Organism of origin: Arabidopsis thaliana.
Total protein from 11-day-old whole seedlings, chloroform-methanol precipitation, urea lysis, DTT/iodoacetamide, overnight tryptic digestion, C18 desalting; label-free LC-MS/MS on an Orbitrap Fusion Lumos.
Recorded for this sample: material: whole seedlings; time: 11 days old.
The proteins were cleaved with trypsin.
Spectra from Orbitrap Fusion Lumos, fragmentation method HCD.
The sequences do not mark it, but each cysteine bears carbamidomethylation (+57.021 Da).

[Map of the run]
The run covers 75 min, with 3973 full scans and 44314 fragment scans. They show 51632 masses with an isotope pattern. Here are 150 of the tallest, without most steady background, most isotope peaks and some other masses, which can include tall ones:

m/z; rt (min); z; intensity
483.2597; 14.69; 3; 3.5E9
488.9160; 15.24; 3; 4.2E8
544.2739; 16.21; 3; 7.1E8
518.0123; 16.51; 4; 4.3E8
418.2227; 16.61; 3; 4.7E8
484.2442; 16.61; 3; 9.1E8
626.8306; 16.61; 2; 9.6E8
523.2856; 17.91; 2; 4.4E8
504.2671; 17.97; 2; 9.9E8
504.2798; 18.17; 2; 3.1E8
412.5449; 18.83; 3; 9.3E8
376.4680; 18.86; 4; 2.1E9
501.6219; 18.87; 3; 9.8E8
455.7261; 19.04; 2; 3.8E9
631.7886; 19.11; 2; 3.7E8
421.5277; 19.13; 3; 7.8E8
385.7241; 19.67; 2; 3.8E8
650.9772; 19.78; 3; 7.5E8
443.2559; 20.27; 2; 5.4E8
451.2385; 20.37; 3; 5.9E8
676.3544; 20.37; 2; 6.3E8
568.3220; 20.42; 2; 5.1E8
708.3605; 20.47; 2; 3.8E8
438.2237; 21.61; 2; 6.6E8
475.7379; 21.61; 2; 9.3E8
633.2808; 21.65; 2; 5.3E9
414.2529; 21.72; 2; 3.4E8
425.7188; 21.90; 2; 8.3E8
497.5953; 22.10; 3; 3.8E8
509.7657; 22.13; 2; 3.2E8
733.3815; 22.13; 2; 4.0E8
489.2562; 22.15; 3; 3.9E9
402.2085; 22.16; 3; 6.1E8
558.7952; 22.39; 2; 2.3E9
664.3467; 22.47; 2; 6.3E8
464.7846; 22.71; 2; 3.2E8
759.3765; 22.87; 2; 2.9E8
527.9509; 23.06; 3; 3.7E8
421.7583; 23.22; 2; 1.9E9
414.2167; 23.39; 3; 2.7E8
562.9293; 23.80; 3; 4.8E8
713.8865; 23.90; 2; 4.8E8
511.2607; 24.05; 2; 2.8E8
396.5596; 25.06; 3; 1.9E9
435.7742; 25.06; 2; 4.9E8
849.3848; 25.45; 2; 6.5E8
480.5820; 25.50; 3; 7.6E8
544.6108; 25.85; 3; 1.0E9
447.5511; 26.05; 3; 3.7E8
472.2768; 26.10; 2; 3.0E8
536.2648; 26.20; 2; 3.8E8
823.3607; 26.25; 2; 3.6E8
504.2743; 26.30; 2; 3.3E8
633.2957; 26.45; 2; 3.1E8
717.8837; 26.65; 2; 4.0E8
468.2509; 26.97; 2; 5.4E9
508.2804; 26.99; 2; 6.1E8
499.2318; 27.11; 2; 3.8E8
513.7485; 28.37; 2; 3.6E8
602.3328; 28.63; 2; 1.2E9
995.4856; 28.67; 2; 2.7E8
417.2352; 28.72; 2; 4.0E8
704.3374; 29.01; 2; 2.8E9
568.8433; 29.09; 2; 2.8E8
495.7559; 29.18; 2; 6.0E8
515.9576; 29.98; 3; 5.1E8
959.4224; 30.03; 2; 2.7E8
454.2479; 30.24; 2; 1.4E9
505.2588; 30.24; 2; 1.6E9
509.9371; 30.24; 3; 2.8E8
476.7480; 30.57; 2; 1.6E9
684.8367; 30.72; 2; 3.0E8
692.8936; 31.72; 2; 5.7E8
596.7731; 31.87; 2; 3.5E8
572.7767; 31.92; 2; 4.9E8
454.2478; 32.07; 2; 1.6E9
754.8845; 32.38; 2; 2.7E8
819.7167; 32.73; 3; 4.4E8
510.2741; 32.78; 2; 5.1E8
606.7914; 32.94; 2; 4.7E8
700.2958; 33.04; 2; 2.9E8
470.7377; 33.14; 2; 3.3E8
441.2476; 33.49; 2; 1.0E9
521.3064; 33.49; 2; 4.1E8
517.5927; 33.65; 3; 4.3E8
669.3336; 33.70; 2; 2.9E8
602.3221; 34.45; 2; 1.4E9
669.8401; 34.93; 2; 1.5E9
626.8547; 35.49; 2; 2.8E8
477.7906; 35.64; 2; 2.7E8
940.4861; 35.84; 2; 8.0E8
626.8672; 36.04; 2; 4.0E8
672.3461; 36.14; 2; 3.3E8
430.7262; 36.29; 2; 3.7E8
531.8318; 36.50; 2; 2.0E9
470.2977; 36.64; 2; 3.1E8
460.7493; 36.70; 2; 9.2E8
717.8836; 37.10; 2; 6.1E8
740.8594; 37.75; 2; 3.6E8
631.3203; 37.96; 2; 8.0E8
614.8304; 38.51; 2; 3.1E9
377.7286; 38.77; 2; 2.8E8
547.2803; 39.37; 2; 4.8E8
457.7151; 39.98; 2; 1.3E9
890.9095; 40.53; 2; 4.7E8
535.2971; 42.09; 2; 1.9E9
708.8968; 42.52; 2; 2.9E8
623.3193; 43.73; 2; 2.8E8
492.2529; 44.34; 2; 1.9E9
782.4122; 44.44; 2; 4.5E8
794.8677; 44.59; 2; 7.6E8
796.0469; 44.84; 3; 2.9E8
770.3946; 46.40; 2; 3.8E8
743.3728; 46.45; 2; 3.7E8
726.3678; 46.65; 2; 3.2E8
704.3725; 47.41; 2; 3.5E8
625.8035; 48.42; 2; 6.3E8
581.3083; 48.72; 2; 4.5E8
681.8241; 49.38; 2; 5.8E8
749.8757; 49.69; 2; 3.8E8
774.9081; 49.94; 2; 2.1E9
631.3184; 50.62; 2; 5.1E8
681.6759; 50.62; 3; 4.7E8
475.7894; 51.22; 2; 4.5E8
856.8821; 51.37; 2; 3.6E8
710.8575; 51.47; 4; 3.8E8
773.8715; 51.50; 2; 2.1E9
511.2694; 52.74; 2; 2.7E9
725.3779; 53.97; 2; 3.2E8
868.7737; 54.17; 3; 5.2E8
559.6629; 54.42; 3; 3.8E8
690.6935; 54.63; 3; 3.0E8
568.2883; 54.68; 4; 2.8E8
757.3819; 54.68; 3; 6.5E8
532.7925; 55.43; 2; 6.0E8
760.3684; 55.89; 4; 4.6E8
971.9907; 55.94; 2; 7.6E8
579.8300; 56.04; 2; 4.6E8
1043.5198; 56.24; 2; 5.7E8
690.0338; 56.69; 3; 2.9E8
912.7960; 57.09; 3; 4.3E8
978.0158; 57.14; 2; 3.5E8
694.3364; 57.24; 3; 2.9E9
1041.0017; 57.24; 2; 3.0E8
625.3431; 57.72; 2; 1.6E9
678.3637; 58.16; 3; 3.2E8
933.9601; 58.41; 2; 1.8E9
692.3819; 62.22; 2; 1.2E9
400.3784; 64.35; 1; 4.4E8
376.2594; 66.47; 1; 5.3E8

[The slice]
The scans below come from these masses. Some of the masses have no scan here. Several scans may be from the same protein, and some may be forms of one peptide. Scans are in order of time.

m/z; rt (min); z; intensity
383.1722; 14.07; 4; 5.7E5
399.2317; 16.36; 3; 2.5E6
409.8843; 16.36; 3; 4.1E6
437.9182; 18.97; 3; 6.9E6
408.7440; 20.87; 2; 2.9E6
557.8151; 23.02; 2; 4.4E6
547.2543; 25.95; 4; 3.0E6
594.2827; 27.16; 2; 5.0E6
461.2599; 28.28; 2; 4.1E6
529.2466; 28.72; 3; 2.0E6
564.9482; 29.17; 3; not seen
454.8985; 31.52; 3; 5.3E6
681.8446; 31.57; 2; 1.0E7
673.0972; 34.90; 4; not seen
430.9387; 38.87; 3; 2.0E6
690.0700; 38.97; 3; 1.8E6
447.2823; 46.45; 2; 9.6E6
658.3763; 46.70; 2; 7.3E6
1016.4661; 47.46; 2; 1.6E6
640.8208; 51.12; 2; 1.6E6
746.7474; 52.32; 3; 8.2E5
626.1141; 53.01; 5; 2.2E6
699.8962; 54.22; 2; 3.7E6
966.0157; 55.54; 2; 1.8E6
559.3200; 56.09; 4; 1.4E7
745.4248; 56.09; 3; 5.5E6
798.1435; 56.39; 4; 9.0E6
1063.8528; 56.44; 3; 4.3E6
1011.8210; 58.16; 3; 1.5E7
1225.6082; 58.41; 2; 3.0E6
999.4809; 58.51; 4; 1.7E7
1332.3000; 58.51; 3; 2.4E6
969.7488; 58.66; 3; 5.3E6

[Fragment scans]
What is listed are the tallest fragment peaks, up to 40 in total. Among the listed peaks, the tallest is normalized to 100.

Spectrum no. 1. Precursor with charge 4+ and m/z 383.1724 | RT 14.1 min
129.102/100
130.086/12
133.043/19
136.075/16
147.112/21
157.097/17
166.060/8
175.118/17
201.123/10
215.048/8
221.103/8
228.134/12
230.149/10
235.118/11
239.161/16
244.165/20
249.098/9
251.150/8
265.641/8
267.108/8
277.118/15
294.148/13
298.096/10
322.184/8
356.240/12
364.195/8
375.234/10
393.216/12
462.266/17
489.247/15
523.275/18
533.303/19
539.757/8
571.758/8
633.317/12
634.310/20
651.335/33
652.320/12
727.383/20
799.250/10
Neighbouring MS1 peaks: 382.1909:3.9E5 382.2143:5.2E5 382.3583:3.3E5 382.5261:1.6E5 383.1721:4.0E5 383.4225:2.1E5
Peak annotations: 129.10 [y1-H2O], 130.09 [y1-NH3], 133.04 [immonium C(cam)], 147.11 [y1], 230.15 [y2-CH4SO], 265.64 [y4^2+], 277.12 [y2-NH3], 294.15 [y2], 322.18 [y5^2+], 393.22 [y3], 539.76 [y9-CH4SO^2+], 571.76 [y9^2+]
Peptide: ACGVCHSDLHVM[Oxidation]K, almost certain, 99%

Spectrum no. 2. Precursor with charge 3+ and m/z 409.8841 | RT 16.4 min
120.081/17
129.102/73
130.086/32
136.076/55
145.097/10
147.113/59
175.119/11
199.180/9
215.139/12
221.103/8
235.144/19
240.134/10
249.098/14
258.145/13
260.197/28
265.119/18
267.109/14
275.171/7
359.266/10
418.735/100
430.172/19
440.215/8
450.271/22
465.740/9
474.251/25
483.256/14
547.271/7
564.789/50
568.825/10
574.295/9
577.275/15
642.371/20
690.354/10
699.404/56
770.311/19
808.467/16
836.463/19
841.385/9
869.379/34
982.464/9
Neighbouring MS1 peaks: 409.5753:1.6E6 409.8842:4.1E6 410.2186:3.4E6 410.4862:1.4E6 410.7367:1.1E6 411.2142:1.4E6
Peak annotations: 129.10 [y1-H2O], 130.09 [y1-NH3], 136.08 [immonium Y], 147.11 [y1], 235.14 [a2], 249.10 [int EH-H2O], 260.20 [y2], 267.11 [int EH], 359.27 [y3], 418.74 [y8^2+], 430.17 [int YEH], 474.25 [y9-H2O^2+], 483.26 [y9^2+], 564.79 [y10^2+], 699.40 [y7], 836.46 [y8], 841.39 [a8], 869.38 [b8]
Peptide: VYEHGGPEVLK, almost certain, 99%

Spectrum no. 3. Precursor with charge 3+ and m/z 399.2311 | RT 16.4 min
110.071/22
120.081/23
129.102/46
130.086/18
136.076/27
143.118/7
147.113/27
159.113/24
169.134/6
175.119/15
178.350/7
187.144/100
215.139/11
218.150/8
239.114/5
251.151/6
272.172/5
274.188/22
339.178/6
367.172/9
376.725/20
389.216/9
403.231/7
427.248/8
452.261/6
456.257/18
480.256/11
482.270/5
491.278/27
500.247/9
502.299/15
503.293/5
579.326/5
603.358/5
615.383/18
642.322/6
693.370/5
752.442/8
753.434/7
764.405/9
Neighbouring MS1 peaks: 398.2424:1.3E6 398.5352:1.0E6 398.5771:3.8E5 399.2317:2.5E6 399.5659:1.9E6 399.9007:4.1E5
Peak annotations: 110.07 [immonium H], 129.10 [y1-H2O], 130.09 [y1-NH3], 147.11 [y1], 187.14 [a2], 215.14 [b2], 218.15 [y2], 239.11 [int TH], 251.15 [int HI], 367.17 [int GATH], 376.73 [y7^2+], 403.23 [y4], 427.25 [y8^2+], 482.27 [y10-H2O^2+], 491.28 [y10^2+], 502.30 [y5], 615.38 [y6], 752.44 [y7]
Peptide: TLGATHIVNAAK, almost certain, 99%

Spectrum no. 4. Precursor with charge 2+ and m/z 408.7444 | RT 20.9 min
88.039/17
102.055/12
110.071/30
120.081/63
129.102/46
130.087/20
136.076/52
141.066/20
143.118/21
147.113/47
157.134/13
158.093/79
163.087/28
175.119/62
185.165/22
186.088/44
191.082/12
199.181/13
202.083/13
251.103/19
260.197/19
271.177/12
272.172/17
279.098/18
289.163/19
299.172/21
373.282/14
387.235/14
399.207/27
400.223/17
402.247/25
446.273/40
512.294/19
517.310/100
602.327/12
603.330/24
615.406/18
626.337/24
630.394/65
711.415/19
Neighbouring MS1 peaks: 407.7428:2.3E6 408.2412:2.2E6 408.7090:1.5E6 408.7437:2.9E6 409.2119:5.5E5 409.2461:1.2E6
Peak annotations: 102.06 [immonium E], 129.10 [y1-H2O], 130.09 [y1-NH3], 147.11 [y1], 202.08 [b2], 260.20 [y2], 373.28 [y3], 615.41 [y5]
Peptide: SNEILIK, highly likely, 85%

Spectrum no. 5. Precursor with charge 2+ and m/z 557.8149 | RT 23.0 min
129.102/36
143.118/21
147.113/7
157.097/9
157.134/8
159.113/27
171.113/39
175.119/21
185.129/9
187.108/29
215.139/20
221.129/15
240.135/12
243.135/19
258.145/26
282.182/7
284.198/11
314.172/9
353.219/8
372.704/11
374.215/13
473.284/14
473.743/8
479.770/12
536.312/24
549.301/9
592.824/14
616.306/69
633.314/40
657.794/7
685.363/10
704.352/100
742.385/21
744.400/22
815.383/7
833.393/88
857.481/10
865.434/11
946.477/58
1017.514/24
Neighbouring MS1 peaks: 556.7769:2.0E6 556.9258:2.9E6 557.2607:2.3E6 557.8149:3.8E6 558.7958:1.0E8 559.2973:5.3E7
Peak annotations: 129.10 [a1], 157.10 [b1], 175.12 [y1], 240.14 [b2-H2O], 258.15 [b2], 353.22 [b3-H2O], 372.70 [y6^2+], 479.77 [y8^2+], 549.30 [precursor-NH3^2+], 616.31 [y5], 744.40 [y6], 857.48 [y7]
Peptide: [Carbamyl]-ITIKPQTDR, highly likely, 85%

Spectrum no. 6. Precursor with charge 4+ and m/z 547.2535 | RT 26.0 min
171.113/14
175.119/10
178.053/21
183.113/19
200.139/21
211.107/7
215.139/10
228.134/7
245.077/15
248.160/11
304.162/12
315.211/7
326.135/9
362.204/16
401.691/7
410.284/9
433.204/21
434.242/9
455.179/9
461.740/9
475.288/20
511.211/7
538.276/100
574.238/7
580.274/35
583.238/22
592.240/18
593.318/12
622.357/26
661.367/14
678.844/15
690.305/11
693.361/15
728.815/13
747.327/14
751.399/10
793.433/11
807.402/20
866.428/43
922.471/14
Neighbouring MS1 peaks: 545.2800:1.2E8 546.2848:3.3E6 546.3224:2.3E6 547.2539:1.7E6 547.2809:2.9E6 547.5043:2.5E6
Peak annotations: 175.12 [y1], 304.16 [y2], 433.20 [y3], 580.27 [y4], 583.24 [b12-H2O^2+], 592.24 [b12^2+], 690.31 [b14^2+], 693.36 [y5], 747.33 [b15^2+], 807.40 [y6]
Peptide: SGPGYEHGHSSSPVNLFEER, highly likely, 90%

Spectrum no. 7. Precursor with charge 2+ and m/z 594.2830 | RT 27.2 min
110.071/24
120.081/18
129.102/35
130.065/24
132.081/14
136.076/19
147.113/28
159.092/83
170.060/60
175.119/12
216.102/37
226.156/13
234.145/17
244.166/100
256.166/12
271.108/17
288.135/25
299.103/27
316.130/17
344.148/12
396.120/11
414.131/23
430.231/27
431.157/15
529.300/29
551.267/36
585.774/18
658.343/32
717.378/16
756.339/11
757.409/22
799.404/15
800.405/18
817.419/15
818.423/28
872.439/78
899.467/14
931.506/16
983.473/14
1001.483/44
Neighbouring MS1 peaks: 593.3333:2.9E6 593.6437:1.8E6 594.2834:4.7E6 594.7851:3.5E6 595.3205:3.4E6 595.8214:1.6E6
Peak annotations: 129.10 [y1-H2O], 147.11 [y1], 159.09 [immonium W], 226.16 [y2-H2O], 244.17 [y2], 288.14 [a2], 316.13 [b2], 344.15 [int EDV], 430.23 [y4], 431.16 [b3], 529.30 [y5], 585.77 [precursor-NH3^2+], 658.34 [y6], 757.41 [y7], 872.44 [y8], 983.47 [y9-H2O], 1001.48 [y9]
Peptide: WEDVEVGEPK, almost certain, 99%

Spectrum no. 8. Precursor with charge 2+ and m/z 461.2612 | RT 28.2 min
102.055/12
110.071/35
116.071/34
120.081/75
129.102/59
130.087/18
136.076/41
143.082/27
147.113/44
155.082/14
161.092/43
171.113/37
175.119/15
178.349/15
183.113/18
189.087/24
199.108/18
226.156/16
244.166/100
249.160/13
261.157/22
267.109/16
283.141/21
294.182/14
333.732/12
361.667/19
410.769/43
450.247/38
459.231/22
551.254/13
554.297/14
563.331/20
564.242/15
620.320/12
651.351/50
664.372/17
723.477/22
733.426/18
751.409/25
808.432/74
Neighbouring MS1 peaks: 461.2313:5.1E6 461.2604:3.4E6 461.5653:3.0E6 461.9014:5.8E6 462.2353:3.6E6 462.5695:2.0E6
Peak annotations: 120.08 [immonium F], 171.11 [b2], 175.12 [y1], 450.25 [y4], 563.33 [y5], 664.37 [y6], 751.41 [y7], 808.43 [y8]
Peptide: IGSTIFGAR, almost certain, 99%

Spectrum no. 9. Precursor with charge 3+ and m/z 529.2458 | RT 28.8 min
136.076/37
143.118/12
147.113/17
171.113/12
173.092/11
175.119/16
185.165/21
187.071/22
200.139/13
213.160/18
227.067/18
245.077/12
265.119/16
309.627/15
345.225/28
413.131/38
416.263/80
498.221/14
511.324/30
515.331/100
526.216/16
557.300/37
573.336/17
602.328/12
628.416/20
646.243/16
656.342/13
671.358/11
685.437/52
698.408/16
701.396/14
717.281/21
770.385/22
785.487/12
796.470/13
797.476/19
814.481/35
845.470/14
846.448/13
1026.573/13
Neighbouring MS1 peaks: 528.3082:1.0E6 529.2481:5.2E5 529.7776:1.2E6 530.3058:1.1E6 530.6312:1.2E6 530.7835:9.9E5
Peak annotations: 136.08 [immonium Y], 147.11 [y1], 646.24 [b5], 656.34 [y5], 717.28 [b6], 770.39 [y6]
Peptide: AHCNYAVNSFFQK, highly likely, 90%
Apparently also in the isolation window: EDEGLVAGIR, charge 2, m/z 529.78; its peaks: 175.12 [y1], 245.08 [b2], 345.23 [y3], 416.26 [y4], 515.33 [y5], 628.42 [y6], 685.44 [y7], 814.48 [y8]

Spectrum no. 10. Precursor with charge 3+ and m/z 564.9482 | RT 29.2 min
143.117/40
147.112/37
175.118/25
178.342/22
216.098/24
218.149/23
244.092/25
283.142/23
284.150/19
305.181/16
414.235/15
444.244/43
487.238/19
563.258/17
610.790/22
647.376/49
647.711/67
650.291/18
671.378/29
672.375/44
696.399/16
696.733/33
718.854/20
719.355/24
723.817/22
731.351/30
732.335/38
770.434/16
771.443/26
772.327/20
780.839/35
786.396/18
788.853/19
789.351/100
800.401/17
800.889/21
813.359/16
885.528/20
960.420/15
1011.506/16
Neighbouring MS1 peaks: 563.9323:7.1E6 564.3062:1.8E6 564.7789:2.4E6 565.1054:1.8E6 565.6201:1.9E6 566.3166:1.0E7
Peak annotations: -
Peptide: unknown

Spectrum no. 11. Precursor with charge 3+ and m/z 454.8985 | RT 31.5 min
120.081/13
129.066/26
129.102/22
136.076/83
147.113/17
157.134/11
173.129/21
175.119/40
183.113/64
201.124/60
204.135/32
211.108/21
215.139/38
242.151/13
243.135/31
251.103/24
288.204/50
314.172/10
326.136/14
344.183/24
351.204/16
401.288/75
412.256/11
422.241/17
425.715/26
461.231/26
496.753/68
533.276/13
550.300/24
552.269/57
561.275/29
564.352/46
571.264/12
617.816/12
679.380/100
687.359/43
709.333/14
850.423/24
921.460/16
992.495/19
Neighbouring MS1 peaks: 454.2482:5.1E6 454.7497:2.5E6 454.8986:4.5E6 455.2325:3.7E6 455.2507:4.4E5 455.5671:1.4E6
Peak annotations: 120.08 [immonium F], 129.07 [b2], 129.10 [y1-H2O], 136.08 [immonium Y], 147.11 [y1], 204.14 [y2], 215.14 [int LE-CO], 242.15 [b3], 243.14 [int LE], 314.17 [int ALE], 344.18 [y6^2+], 351.20 [y3], 422.24 [y4], 425.72 [y7^2+], 461.23 [y8^2+], 496.75 [y9^2+], 533.28 [y5-NH3], 550.30 [y5], 552.27 [y10-H2O^2+], 561.28 [y10^2+], 617.82 [y11^2+], 687.36 [y6], 850.42 [y7], 921.46 [y8], 992.50 [y9]
Peptide: GALEAAYHQAFGK, almost certain, 99%

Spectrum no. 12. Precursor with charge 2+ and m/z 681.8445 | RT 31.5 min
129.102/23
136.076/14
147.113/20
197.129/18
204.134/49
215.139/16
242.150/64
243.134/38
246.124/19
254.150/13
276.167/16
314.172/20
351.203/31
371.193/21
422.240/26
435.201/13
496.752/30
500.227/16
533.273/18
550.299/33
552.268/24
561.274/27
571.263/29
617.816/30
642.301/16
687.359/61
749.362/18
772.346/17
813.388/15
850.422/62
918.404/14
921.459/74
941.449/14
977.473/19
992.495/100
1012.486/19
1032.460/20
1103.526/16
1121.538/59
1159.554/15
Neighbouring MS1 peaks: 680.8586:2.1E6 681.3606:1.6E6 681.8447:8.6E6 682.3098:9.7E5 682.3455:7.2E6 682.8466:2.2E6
The same neutral mass as scan 11, in a different charge state and at about the same time. Shared peaks include that scan's y5, y6, y7, y8, y9, y9^2+, y10^2+ and y11^2+.
Peak annotations: 129.10 [y1-H2O], 136.08 [immonium Y], 147.11 [y1], 204.13 [y2], 215.14 [int LE-CO], 242.15 [b3], 243.13 [int LE], 314.17 [int ALE], 351.20 [y3], 371.19 [b4], 422.24 [y4], 496.75 [y9^2+], 500.23 [int AYHQ], 533.27 [y5-NH3], 550.30 [y5], 552.27 [y10-H2O^2+], 561.27 [y10^2+], 617.82 [y11^2+], 687.36 [y6], 813.39 [b8], 850.42 [y7], 921.46 [y8], 941.45 [b9], 992.50 [y9], 1012.49 [b10], 1103.53 [y10-H2O], 1121.54 [y10], 1159.55 [b11]
Peptide: GALEAAYHQAFGK, almost certain, 99%

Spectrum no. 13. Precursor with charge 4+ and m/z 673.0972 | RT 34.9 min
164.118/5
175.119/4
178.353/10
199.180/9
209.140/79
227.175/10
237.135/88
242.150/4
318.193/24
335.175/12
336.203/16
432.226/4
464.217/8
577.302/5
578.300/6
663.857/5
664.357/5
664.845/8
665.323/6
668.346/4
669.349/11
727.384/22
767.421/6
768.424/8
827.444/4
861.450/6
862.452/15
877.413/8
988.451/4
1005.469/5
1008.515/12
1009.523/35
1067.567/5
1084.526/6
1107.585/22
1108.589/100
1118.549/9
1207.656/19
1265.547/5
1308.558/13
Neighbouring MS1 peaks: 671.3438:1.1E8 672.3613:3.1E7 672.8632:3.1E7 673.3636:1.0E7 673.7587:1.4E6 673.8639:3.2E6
Peak annotations: 175.12 [y1], 335.18 [y5^2+], 669.35 [y5], 727.38 [y12^2+], 827.44 [y14^2+]
Peptide: LSKDQSDYVSIPIEGPYKPPHYR, about even, 60%
Apparently also in the isolation window: HVVFGQVIEGMK, charge 2, m/z 672.36; its peaks: 237.14 [b2], 336.20 [b3], 464.22 [y4], 577.30 [y5], 767.42 [b7], 861.45 [y8], 1008.52 [y9], 1107.59 [y10]

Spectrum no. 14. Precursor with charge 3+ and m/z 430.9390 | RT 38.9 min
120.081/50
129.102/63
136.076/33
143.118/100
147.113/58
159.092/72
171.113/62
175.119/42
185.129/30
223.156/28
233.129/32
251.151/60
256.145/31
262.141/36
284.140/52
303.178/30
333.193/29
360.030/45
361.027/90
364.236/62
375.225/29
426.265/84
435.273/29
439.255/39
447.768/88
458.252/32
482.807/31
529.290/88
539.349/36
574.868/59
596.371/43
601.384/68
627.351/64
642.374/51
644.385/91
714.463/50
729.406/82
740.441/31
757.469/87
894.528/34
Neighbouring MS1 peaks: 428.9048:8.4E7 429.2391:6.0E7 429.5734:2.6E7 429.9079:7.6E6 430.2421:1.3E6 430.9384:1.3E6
Peak annotations: 175.12 [y1], 303.18 [y3], 426.27 [y8^2+], 482.81 [y9^2+], 539.35 [y10^2+], 574.87 [y11^2+], 601.38 [y6], 714.46 [y7]
Peptide: [Carbamyl]-VALLHLGKLGAR, about even, 45% / VALLHLGK[Carbamyl]LGAR, about even, 40%
Too few site-determining ions to place the modification firmly.

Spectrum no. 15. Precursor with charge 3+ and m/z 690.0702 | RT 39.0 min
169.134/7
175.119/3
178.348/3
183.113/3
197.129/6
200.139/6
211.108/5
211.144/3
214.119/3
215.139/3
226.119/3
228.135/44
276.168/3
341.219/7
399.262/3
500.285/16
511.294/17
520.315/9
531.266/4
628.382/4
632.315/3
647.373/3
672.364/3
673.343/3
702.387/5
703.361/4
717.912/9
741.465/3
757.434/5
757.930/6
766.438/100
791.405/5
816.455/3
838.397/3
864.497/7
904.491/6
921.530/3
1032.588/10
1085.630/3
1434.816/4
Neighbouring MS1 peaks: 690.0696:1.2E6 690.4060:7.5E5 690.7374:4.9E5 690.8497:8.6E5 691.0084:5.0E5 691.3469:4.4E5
Peak annotations: 169.13 [int PV-CO], 197.13 [int PV], 200.14 [a2], 211.11 [b2-NH3], 211.14 [int LP], 226.12 [int PQ], 228.14 [b2], 341.22 [b3], 500.29 [y4], 520.32 [b5-NH3], 628.38 [y5], 717.91 [y13^2+], 741.47 [y6], 757.43 [y14-H2O^2+], 757.93 [y14-NH3^2+], 766.44 [y14^2+], 864.50 [y16^2+], 1434.82 [y13]
Peptide: INLPVPPQGPSQVIKPQQK, highly likely, 90%

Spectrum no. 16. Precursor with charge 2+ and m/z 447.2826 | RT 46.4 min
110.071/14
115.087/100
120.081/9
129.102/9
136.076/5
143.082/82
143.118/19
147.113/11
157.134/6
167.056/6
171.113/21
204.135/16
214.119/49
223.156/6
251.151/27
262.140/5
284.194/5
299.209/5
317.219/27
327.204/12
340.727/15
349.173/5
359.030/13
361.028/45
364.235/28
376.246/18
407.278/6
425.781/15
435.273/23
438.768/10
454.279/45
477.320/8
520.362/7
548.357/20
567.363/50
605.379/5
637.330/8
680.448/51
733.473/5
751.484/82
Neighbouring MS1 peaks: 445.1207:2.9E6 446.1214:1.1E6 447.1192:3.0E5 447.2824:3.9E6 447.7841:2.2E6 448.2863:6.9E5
Peak annotations: 110.07 [immonium H], 115.09 [a1], 129.10 [y1-H2O], 143.08 [b1], 143.12 [int LG-CO], 147.11 [y1], 171.11 [int LG], 204.14 [y2], 214.12 [b2], 223.16 [int LH-CO], 251.15 [int LH], 299.21 [a3], 317.22 [y3], 327.20 [b3], 340.73 [y6^2+], 364.24 [int LLH], 376.25 [y7^2+], 435.27 [int ALLH], 438.77 [precursor-NH3^2+], 454.28 [y4], 477.32 [int LLHL], 567.36 [y5], 680.45 [y6], 751.48 [y7]
Peptide: [Carbamyl]-VALLHLGK, highly likely, 85%

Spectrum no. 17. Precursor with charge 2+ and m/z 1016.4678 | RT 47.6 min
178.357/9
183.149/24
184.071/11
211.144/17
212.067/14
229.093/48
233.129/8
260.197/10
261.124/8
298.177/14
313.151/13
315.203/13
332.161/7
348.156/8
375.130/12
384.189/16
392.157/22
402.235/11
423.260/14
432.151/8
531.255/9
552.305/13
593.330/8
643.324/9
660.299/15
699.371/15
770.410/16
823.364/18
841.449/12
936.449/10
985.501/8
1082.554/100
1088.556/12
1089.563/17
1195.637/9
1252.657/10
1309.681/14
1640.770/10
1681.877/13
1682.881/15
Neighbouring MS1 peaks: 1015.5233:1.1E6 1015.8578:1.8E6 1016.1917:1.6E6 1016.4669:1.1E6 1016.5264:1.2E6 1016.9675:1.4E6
Peak annotations: 183.15 [int LP-CO], 211.14 [int LP], 212.07 [b2-NH3], 229.09 [b2], 260.20 [y2], 298.18 [int LPS], 313.15 [int PSQ], 348.16 [int AFE], 375.13 [b3-NH3], 384.19 [int PSQA], 392.16 [b3], 423.26 [y3], 432.15 [b4-NH3], 531.26 [int PSQAF], 552.31 [y4], 660.30 [int PSQAFE], 699.37 [y5], 770.41 [y6], 985.50 [y8], 1082.55 [y9], 1195.64 [y10], 1252.66 [y11], 1309.68 [y12], 1640.77 [y15]
Peptide: NNYGCNGGLPSQAFEYIK, almost certain, 99%

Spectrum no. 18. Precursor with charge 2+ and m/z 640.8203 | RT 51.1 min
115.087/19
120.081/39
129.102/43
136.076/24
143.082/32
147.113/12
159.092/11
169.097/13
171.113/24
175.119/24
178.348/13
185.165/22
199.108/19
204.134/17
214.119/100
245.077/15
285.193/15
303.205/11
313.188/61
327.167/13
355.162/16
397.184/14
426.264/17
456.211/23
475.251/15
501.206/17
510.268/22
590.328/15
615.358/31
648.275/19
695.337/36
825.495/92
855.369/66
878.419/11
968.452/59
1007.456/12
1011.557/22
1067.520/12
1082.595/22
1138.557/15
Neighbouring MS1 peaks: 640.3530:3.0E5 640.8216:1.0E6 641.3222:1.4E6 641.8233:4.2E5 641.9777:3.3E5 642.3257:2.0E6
Peak annotations: 115.09 [a1], 129.10 [y1-H2O], 136.08 [immonium Y], 143.08 [b1], 147.11 [y1], 171.11 [int AV], 204.13 [y2], 214.12 [b2], 285.19 [a3], 303.21 [y3], 313.19 [b3], 475.25 [y5], 695.34 [y7], 855.37 [y8], 968.45 [y9], 1067.52 [y10], 1138.56 [y11]
Peptide: [Carbamyl]-VAVICGYGDVGK, highly likely, 90%

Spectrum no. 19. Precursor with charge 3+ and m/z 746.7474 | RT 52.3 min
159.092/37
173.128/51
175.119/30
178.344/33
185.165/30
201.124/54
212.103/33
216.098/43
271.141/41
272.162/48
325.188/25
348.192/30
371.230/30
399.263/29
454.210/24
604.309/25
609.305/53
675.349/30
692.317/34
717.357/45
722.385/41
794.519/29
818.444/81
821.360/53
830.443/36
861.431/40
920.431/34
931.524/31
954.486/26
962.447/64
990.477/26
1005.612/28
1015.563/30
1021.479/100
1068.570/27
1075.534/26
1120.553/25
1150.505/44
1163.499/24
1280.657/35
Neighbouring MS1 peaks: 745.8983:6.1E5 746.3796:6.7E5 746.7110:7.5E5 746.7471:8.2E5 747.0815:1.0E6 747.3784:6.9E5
Peak annotations: 692.32 [y6], 794.52 [b8], 821.36 [y7], 920.43 [y8], 1005.61 [b10], 1021.48 [y9], 1120.55 [y10]
Peptide: VKPLLSGVPNLVTVESVDDEK, highly likely, 90%

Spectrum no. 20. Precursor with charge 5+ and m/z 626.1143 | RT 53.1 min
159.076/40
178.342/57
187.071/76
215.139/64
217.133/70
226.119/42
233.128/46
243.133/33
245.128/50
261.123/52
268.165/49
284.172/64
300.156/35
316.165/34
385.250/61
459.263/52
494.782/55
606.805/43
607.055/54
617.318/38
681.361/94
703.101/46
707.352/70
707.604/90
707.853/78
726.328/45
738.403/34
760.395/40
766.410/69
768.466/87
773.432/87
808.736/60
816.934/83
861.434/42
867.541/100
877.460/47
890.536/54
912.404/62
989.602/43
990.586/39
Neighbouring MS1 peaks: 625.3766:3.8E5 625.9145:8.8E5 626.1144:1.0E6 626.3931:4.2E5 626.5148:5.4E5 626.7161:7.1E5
Peak annotations: 159.08 [a2], 187.07 [b2], 284.17 [y2], 300.16 [b3], 808.74 [y22^3+], 861.43 [y24^3+]
Peptide: GEIPFASPCVIGHEITGEVVEHGPLTDHK picked at isotope +1, about even, 60%

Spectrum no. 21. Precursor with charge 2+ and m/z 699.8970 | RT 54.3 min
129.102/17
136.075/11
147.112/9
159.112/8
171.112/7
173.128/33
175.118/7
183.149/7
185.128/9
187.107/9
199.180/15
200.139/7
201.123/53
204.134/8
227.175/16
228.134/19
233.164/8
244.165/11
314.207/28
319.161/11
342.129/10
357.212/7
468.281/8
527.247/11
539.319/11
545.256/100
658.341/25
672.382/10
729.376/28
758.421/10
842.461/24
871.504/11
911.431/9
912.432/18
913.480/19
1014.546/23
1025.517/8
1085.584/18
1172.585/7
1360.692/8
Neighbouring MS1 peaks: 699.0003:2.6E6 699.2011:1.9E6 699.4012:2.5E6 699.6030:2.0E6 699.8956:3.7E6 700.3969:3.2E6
Peak annotations: -
Peptide: not identified

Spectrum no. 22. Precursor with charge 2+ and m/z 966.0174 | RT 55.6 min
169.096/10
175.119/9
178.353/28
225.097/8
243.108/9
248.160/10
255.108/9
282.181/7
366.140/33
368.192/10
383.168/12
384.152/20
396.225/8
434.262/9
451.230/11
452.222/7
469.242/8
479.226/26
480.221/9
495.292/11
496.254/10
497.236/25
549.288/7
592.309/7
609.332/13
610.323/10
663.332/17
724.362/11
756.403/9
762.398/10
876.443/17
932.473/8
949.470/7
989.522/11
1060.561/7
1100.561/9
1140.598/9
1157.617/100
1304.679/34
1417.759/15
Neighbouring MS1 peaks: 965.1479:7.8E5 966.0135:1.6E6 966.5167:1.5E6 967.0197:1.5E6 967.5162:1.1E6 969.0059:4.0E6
Peak annotations: 169.10 [int PA], 225.10 [b2-H2O], 243.11 [b2], 248.16 [y2], 282.18 [int PAI], 383.17 [b4-H2O], 384.15 [b4-NH3], 396.23 [int PAIN], 434.26 [y4], 495.29 [int PAINV], 496.25 [b5-H2O], 497.24 [b5-NH3], 549.29 [y5], 609.33 [b6-H2O], 610.32 [b6-NH3], 663.33 [y6], 756.40 [b7-H2O], 762.40 [y7], 876.44 [y8], 989.52 [y9], 1060.56 [y10], 1140.60 [y11-NH3], 1157.62 [y11], 1304.68 [y12], 1417.76 [y13]
Peptide: QNGTLLFPAINVNDSVTK, almost certain, 99%

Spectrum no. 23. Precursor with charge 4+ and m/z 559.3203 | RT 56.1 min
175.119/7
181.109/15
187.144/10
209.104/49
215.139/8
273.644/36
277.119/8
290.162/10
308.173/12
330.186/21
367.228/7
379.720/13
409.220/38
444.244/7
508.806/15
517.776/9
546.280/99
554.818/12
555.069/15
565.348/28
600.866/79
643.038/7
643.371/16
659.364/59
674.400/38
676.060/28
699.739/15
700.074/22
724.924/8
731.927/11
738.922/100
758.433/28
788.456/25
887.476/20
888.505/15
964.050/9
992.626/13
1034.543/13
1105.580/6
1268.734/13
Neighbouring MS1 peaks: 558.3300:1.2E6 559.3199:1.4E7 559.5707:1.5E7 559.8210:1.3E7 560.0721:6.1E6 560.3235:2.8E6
Peak annotations: 175.12 [y1], 181.11 [a2], 209.10 [b2], 273.64 [y4^2+], 277.12 [int FE], 290.16 [b3-H2O], 308.17 [b3], 330.19 [y5^2+], 367.23 [b7^2+], 379.72 [y6^2+], 409.22 [y3], 444.24 [y7^2+], 508.81 [b10^2+], 517.78 [y8^2+], 546.28 [y4], 554.82 [precursor-H2O^4+], 555.07 [precursor-NH3^4+], 565.35 [b11^2+], 600.87 [b12^2+], 643.04 [y17^3+], 643.37 [y17^3+ isotope], 659.36 [y5], 674.40 [b13^2+], 676.06 [y18^3+], 699.74 [y19^3+], 700.07 [y19^3+ isotope], 738.92 [b14^2+], 758.43 [y6], 788.46 [b15^2+], 887.48 [y7], 964.05 [y17^2+], 1034.54 [y8], 1105.58 [y9]
Peptide: HAVGLVRPVSIAFEVIHSFR, almost certain, 99%

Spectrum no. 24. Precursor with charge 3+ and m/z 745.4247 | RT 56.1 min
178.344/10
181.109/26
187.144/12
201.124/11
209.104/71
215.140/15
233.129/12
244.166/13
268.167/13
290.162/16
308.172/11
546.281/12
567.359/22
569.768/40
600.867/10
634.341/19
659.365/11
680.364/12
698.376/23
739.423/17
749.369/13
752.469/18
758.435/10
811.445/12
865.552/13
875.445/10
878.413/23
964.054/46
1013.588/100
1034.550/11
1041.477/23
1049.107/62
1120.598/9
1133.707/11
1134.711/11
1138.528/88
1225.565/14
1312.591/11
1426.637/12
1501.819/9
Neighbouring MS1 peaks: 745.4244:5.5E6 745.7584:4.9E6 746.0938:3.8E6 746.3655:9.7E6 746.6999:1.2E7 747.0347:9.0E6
The same neutral mass as scan 23, at another charge and at about the same time. The peaks in common include scan 23's b2, b3, b12^2+, y4, y5, y6, y8 and y17^2+.
Peak annotations: 181.11 [a2], 201.12 [int SI], 209.10 [b2], 290.16 [b3-H2O], 308.17 [b3], 546.28 [y4], 600.87 [b12^2+], 659.37 [y5], 739.42 [precursor-H2O^3+], 758.44 [y6], 964.05 [y17^2+], 1013.59 [y18^2+], 1034.55 [y8], 1049.11 [y19^2+], 1501.82 [y13]
Peptide: HAVGLVRPVSIAFEVIHSFR, highly likely, 90%
Apparently also in the isolation window: LTESPGLINSSPYEDGWMIK, charge 3, m/z 746.37; its peaks: 215.14 [b2], 634.34 [y5], 698.38 [b7], 749.37 [y6], 878.41 [y7], 1041.48 [y8], 1138.53 [y9], 1225.57 [y10], 1312.59 [y11], 1426.64 [y12]

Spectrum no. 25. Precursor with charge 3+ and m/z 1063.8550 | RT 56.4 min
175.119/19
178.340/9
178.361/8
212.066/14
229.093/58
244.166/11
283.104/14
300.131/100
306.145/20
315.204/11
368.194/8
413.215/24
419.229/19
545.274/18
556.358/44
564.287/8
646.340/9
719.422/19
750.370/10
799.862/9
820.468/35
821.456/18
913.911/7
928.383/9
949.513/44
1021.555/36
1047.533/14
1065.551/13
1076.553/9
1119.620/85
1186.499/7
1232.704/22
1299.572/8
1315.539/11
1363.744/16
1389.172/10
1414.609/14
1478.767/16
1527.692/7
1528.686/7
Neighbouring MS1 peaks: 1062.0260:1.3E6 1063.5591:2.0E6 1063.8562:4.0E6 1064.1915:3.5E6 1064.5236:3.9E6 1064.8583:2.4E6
Peak annotations: 175.12 [y1], 212.07 [b2-NH3], 229.09 [b2], 283.10 [b3-NH3], 300.13 [b3], 413.22 [b4], 556.36 [y5], 719.42 [y6], 799.86 [b14^2+], 820.47 [y7], 913.91 [b16^2+], 949.51 [y8], 1119.62 [y10], 1232.70 [y11], 1363.74 [y12], 1389.17 [y24^2+], 1478.77 [y13]
Peptide: NNAIVCNIGHFDNEIDMLGLETYPGVKR, highly likely, 90%

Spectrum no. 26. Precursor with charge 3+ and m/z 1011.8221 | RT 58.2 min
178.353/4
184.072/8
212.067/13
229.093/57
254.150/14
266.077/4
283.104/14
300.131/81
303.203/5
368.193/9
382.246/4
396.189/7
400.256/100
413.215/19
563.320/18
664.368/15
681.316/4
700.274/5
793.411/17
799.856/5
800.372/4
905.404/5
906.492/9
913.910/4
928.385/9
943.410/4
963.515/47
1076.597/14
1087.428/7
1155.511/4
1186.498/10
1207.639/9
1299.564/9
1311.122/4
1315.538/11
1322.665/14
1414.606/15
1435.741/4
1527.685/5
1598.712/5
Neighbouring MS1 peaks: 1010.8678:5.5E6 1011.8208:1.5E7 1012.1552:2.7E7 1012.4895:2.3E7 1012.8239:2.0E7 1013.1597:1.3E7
Compared with scan 25, this peptide measures about 156.10 Da lighter. Recurring here: scan 25's b2, b3, b4, b14^2+ and b16^2+. Moved by the same mass: that scan's y5 to 400.26 (y4 here), y6 to 563.32 (y5 here), y7 to 664.37 (y6 here), y8 to 793.41 (y7 here), y10 to 963.52 (y9 here).
Peak annotations: 212.07 [b2-NH3], 229.09 [b2], 254.15 [int PGV], 283.10 [b3-NH3], 300.13 [b3], 303.20 [y3], 382.25 [y4-H2O], 396.19 [b4-NH3], 400.26 [y4], 413.22 [b4], 563.32 [y5], 664.37 [y6], 793.41 [y7], 799.86 [b14^2+], 905.40 [b16-NH3^2+], 906.49 [y8], 913.91 [b16^2+], 963.52 [y9], 1076.60 [y10], 1207.64 [y11], 1311.12 [y23^2+], 1322.67 [y12], 1435.74 [y13], 1598.71 [b14]
Peptide: NNAIVCNIGHFDNEIDMLGLETYPGVK, almost certain, 99%

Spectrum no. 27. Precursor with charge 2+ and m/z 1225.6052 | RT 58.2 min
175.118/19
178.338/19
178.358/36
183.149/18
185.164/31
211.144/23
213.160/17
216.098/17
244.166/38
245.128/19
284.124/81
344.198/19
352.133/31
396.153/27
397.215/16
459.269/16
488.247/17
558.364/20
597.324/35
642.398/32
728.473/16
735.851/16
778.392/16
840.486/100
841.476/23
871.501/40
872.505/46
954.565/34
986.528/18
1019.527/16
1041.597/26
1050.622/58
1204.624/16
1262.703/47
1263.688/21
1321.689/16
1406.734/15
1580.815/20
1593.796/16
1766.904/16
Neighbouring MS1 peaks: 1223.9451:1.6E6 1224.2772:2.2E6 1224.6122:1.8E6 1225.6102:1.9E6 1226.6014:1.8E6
Peak annotations: 244.17 [y2], 352.13 [b3], 597.32 [int PLSDLA], 840.49 [y8], 1050.62 [y10], 1262.70 [y12], 1580.82 [y16]
Peptide: GYMVSFGQSSGSPDPIPLSDLAPK, highly likely, 90%

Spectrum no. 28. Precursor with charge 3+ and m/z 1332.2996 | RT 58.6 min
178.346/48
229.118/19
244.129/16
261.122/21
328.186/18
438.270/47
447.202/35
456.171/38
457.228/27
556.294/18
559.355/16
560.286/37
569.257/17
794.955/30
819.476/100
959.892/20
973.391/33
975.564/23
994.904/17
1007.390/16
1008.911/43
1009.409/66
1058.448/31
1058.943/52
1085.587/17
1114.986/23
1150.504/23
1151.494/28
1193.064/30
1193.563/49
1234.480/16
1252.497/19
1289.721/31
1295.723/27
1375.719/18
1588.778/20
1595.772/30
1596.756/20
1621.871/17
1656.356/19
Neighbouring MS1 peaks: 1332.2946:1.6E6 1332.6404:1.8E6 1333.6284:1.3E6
Peak annotations: 244.13 [b3], 447.20 [int PYW], 559.36 [y4], 560.29 [int PYWL], 819.48 [y6], 973.39 [b18^2+], 975.56 [y8], 1007.39 [b9], 1008.91 [b19^2+], 1009.41 [b19^2+ isotope], 1058.45 [b20^2+], 1058.94 [b20^2+ isotope], 1114.99 [b21^2+], 1150.50 [b22^2+], 1234.48 [b12-H2O], 1252.50 [b12], 1375.72 [y12]
Peptide: SGVYTDSHCGSTPMDVNHAVLAVGYGVEDGVPYWLIK picked at isotope +1, highly likely, 90%

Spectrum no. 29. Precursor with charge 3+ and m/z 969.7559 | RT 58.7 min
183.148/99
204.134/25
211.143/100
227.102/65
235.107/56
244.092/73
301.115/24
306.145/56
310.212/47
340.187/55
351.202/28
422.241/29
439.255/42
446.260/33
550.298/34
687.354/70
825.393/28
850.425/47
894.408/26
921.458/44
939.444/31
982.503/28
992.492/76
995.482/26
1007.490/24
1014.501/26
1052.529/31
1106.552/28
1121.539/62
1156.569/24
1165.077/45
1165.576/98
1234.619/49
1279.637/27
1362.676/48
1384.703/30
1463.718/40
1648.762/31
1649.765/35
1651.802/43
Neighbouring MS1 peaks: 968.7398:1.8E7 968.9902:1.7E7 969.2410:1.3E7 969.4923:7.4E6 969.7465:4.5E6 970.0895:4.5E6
Compared with scan 12, the neutral mass is about 1544.57 Da heavier. Recurring here: scan 12's y3, y4, y5, y6, y7, y8, y9 and y10.
Peak annotations: 204.13 [y2], 244.09 [b2], 301.12 [b3], 306.15 [int AAY], 351.20 [y3], 422.24 [y4], 550.30 [y5], 687.35 [y6], 850.43 [y7], 921.46 [y8], 992.49 [y9], 1121.54 [y10], 1234.62 [y11], 1362.68 [y13], 1463.72 [y14], 1651.80 [y16]
Peptide: DQGGCGSCWTFSTTGALEAAYHQAFGK, almost certain, 99%

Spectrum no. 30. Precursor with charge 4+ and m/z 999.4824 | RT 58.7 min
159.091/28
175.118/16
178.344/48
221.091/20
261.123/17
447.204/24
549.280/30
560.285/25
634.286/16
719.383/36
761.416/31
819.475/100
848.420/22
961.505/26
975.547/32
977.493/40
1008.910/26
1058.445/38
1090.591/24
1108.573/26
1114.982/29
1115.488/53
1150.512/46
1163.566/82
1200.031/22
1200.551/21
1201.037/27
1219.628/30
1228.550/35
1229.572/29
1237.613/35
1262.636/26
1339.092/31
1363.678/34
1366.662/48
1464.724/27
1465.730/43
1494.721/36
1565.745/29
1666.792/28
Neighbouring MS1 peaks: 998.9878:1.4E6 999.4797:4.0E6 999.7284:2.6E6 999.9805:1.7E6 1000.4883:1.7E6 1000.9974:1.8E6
Peak annotations: 159.09 [immonium W], 447.20 [int PYW], 560.29 [int PYWL], 819.48 [y6], 977.49 [y27^3+], 1008.91 [b19^2+], 1058.45 [b20^2+], 1090.59 [y9], 1114.98 [b21^2+], 1115.49 [b21^2+ isotope], 1150.51 [b22^2+], 1200.03 [b23^2+], 1219.63 [y10], 1228.55 [b24^2+], 1465.73 [y27^2+], 1565.75 [y29-NH3^2+]
Peptide: SGVYTDSHCGSTPMDVNHAVLAVGYGVEDGVPYWLIK picked at isotope +1, highly likely, 90%

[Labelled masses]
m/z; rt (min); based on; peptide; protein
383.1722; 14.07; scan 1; ACGVCHSDLHVM[Oxidation]K; HER2
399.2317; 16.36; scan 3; TLGATHIVNAAK; HER2
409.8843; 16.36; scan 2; VYEHGGPEVLK; Probable quinone oxidoreductase (A0A5S9YGR8)
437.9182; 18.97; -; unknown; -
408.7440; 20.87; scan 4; SNEILIK; HER2
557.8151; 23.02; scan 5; [Carbamyl]-ITIKPQTDR; SAHH1 (or a close relative)
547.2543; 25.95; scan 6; SGPGYEHGHSSSPVNLFEER; AGD5
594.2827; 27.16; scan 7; WEDVEVGEPK; Probable quinone oxidoreductase (A0A5S9YGR8)
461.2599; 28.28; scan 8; IGSTIFGAR; Pyridoxal phosphate homeostasis protein (Q944L8)
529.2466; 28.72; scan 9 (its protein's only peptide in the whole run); AHCNYAVNSFFQK; PDCB2 (rests on one peptide)
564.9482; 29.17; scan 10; unknown; -
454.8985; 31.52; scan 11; GALEAAYHQAFGK; ALEU (or a close relative)
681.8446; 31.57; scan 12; GALEAAYHQAFGK; ALEU (or a close relative)
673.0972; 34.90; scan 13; LSKDQSDYVSIPIEGPYKPPHYR (uncertain); SAHH1, if the peptide is right
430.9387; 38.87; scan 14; [Carbamyl]-VALLHLGKLGAR (site uncertain); SAHH1
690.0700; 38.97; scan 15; INLPVPPQGPSQVIKPQQK; AGD5
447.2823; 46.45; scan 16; [Carbamyl]-VALLHLGK; SAHH1
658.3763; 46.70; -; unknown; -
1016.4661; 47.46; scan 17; NNYGCNGGLPSQAFEYIK; ALEU
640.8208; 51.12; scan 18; [Carbamyl]-VAVICGYGDVGK; SAHH1 (or a close relative)
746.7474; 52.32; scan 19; VKPLLSGVPNLVTVESVDDEK; Pyridoxal phosphate homeostasis protein (Q944L8)
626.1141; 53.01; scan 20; GEIPFASPCVIGHEITGEVVEHGPLTDHK picked at isotope +1 (uncertain); HER2, if the peptide is right
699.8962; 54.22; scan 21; unknown; -
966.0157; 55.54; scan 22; QNGTLLFPAINVNDSVTK; SAHH1
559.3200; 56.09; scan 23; HAVGLVRPVSIAFEVIHSFR; ALEU
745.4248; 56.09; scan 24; HAVGLVRPVSIAFEVIHSFR; ALEU
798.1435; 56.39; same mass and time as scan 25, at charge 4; NNAIVCNIGHFDNEIDMLGLETYPGVKR; SAHH1 (or a close relative)
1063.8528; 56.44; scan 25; NNAIVCNIGHFDNEIDMLGLETYPGVKR; SAHH1 (or a close relative)
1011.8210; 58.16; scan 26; NNAIVCNIGHFDNEIDMLGLETYPGVK; SAHH1 (or a close relative)
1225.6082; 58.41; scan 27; GYMVSFGQSSGSPDPIPLSDLAPK; Probable quinone oxidoreductase (A0A5S9YGR8)
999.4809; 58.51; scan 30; SGVYTDSHCGSTPMDVNHAVLAVGYGVEDGVPYWLIK picked at isotope +1; ALEU
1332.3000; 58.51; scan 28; SGVYTDSHCGSTPMDVNHAVLAVGYGVEDGVPYWLIK picked at isotope +1; ALEU
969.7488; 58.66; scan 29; DQGGCGSCWTFSTTGALEAAYHQAFGK; ALEU

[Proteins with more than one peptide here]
- Scans 1, 3 and 4: 3 peptides of GroES-like zinc-binding alcohol dehydrogenase family protein (HER2, F4KAS6). These scans cover residues 80-86, 89-101 and 288-299 of its 427 residues. Scan 20 may belong here too.
- Scans 2, 7 and 27: 3 peptides of Probable quinone oxidoreductase (At5g61510, A0A5S9YGR8). These scans cover residues 89-109 and 315-338 of its 406 residues.
- Scans 5, 14, 16, 18, 22, 25 and 26: 7 peptides of Adenosylhomocysteinase 1 (SAHH1, O23255). These scans cover residues 218-235, 264-275, 341-377 and 447-458 of its 485 residues. 4 of the peptides could also come from a close relative. Scan 13 may belong here too.
- Scans 6 and 15: 2 peptides of ADP-ribosylation factor GTPase-activating protein AGD5 (AGD5, Q9FL69). These scans cover residues 146-165 and 182-200 of its 483 residues.
- Scans 8 and 19: 2 peptides of Pyridoxal phosphate homeostasis protein (At1g11930, Q944L8). These scans cover residues 105-125 and 244-252 of its 257 residues.
- Scans 11, 12, 17, 23, 24, 28, 29 and 30: 5 peptides of Thiol protease aleurain (ALEU, Q8H166). These scans cover residues 158-184, 201-218, 265-284 and 288-324 of its 358 residues. 1 of the peptides could also come from a close relative.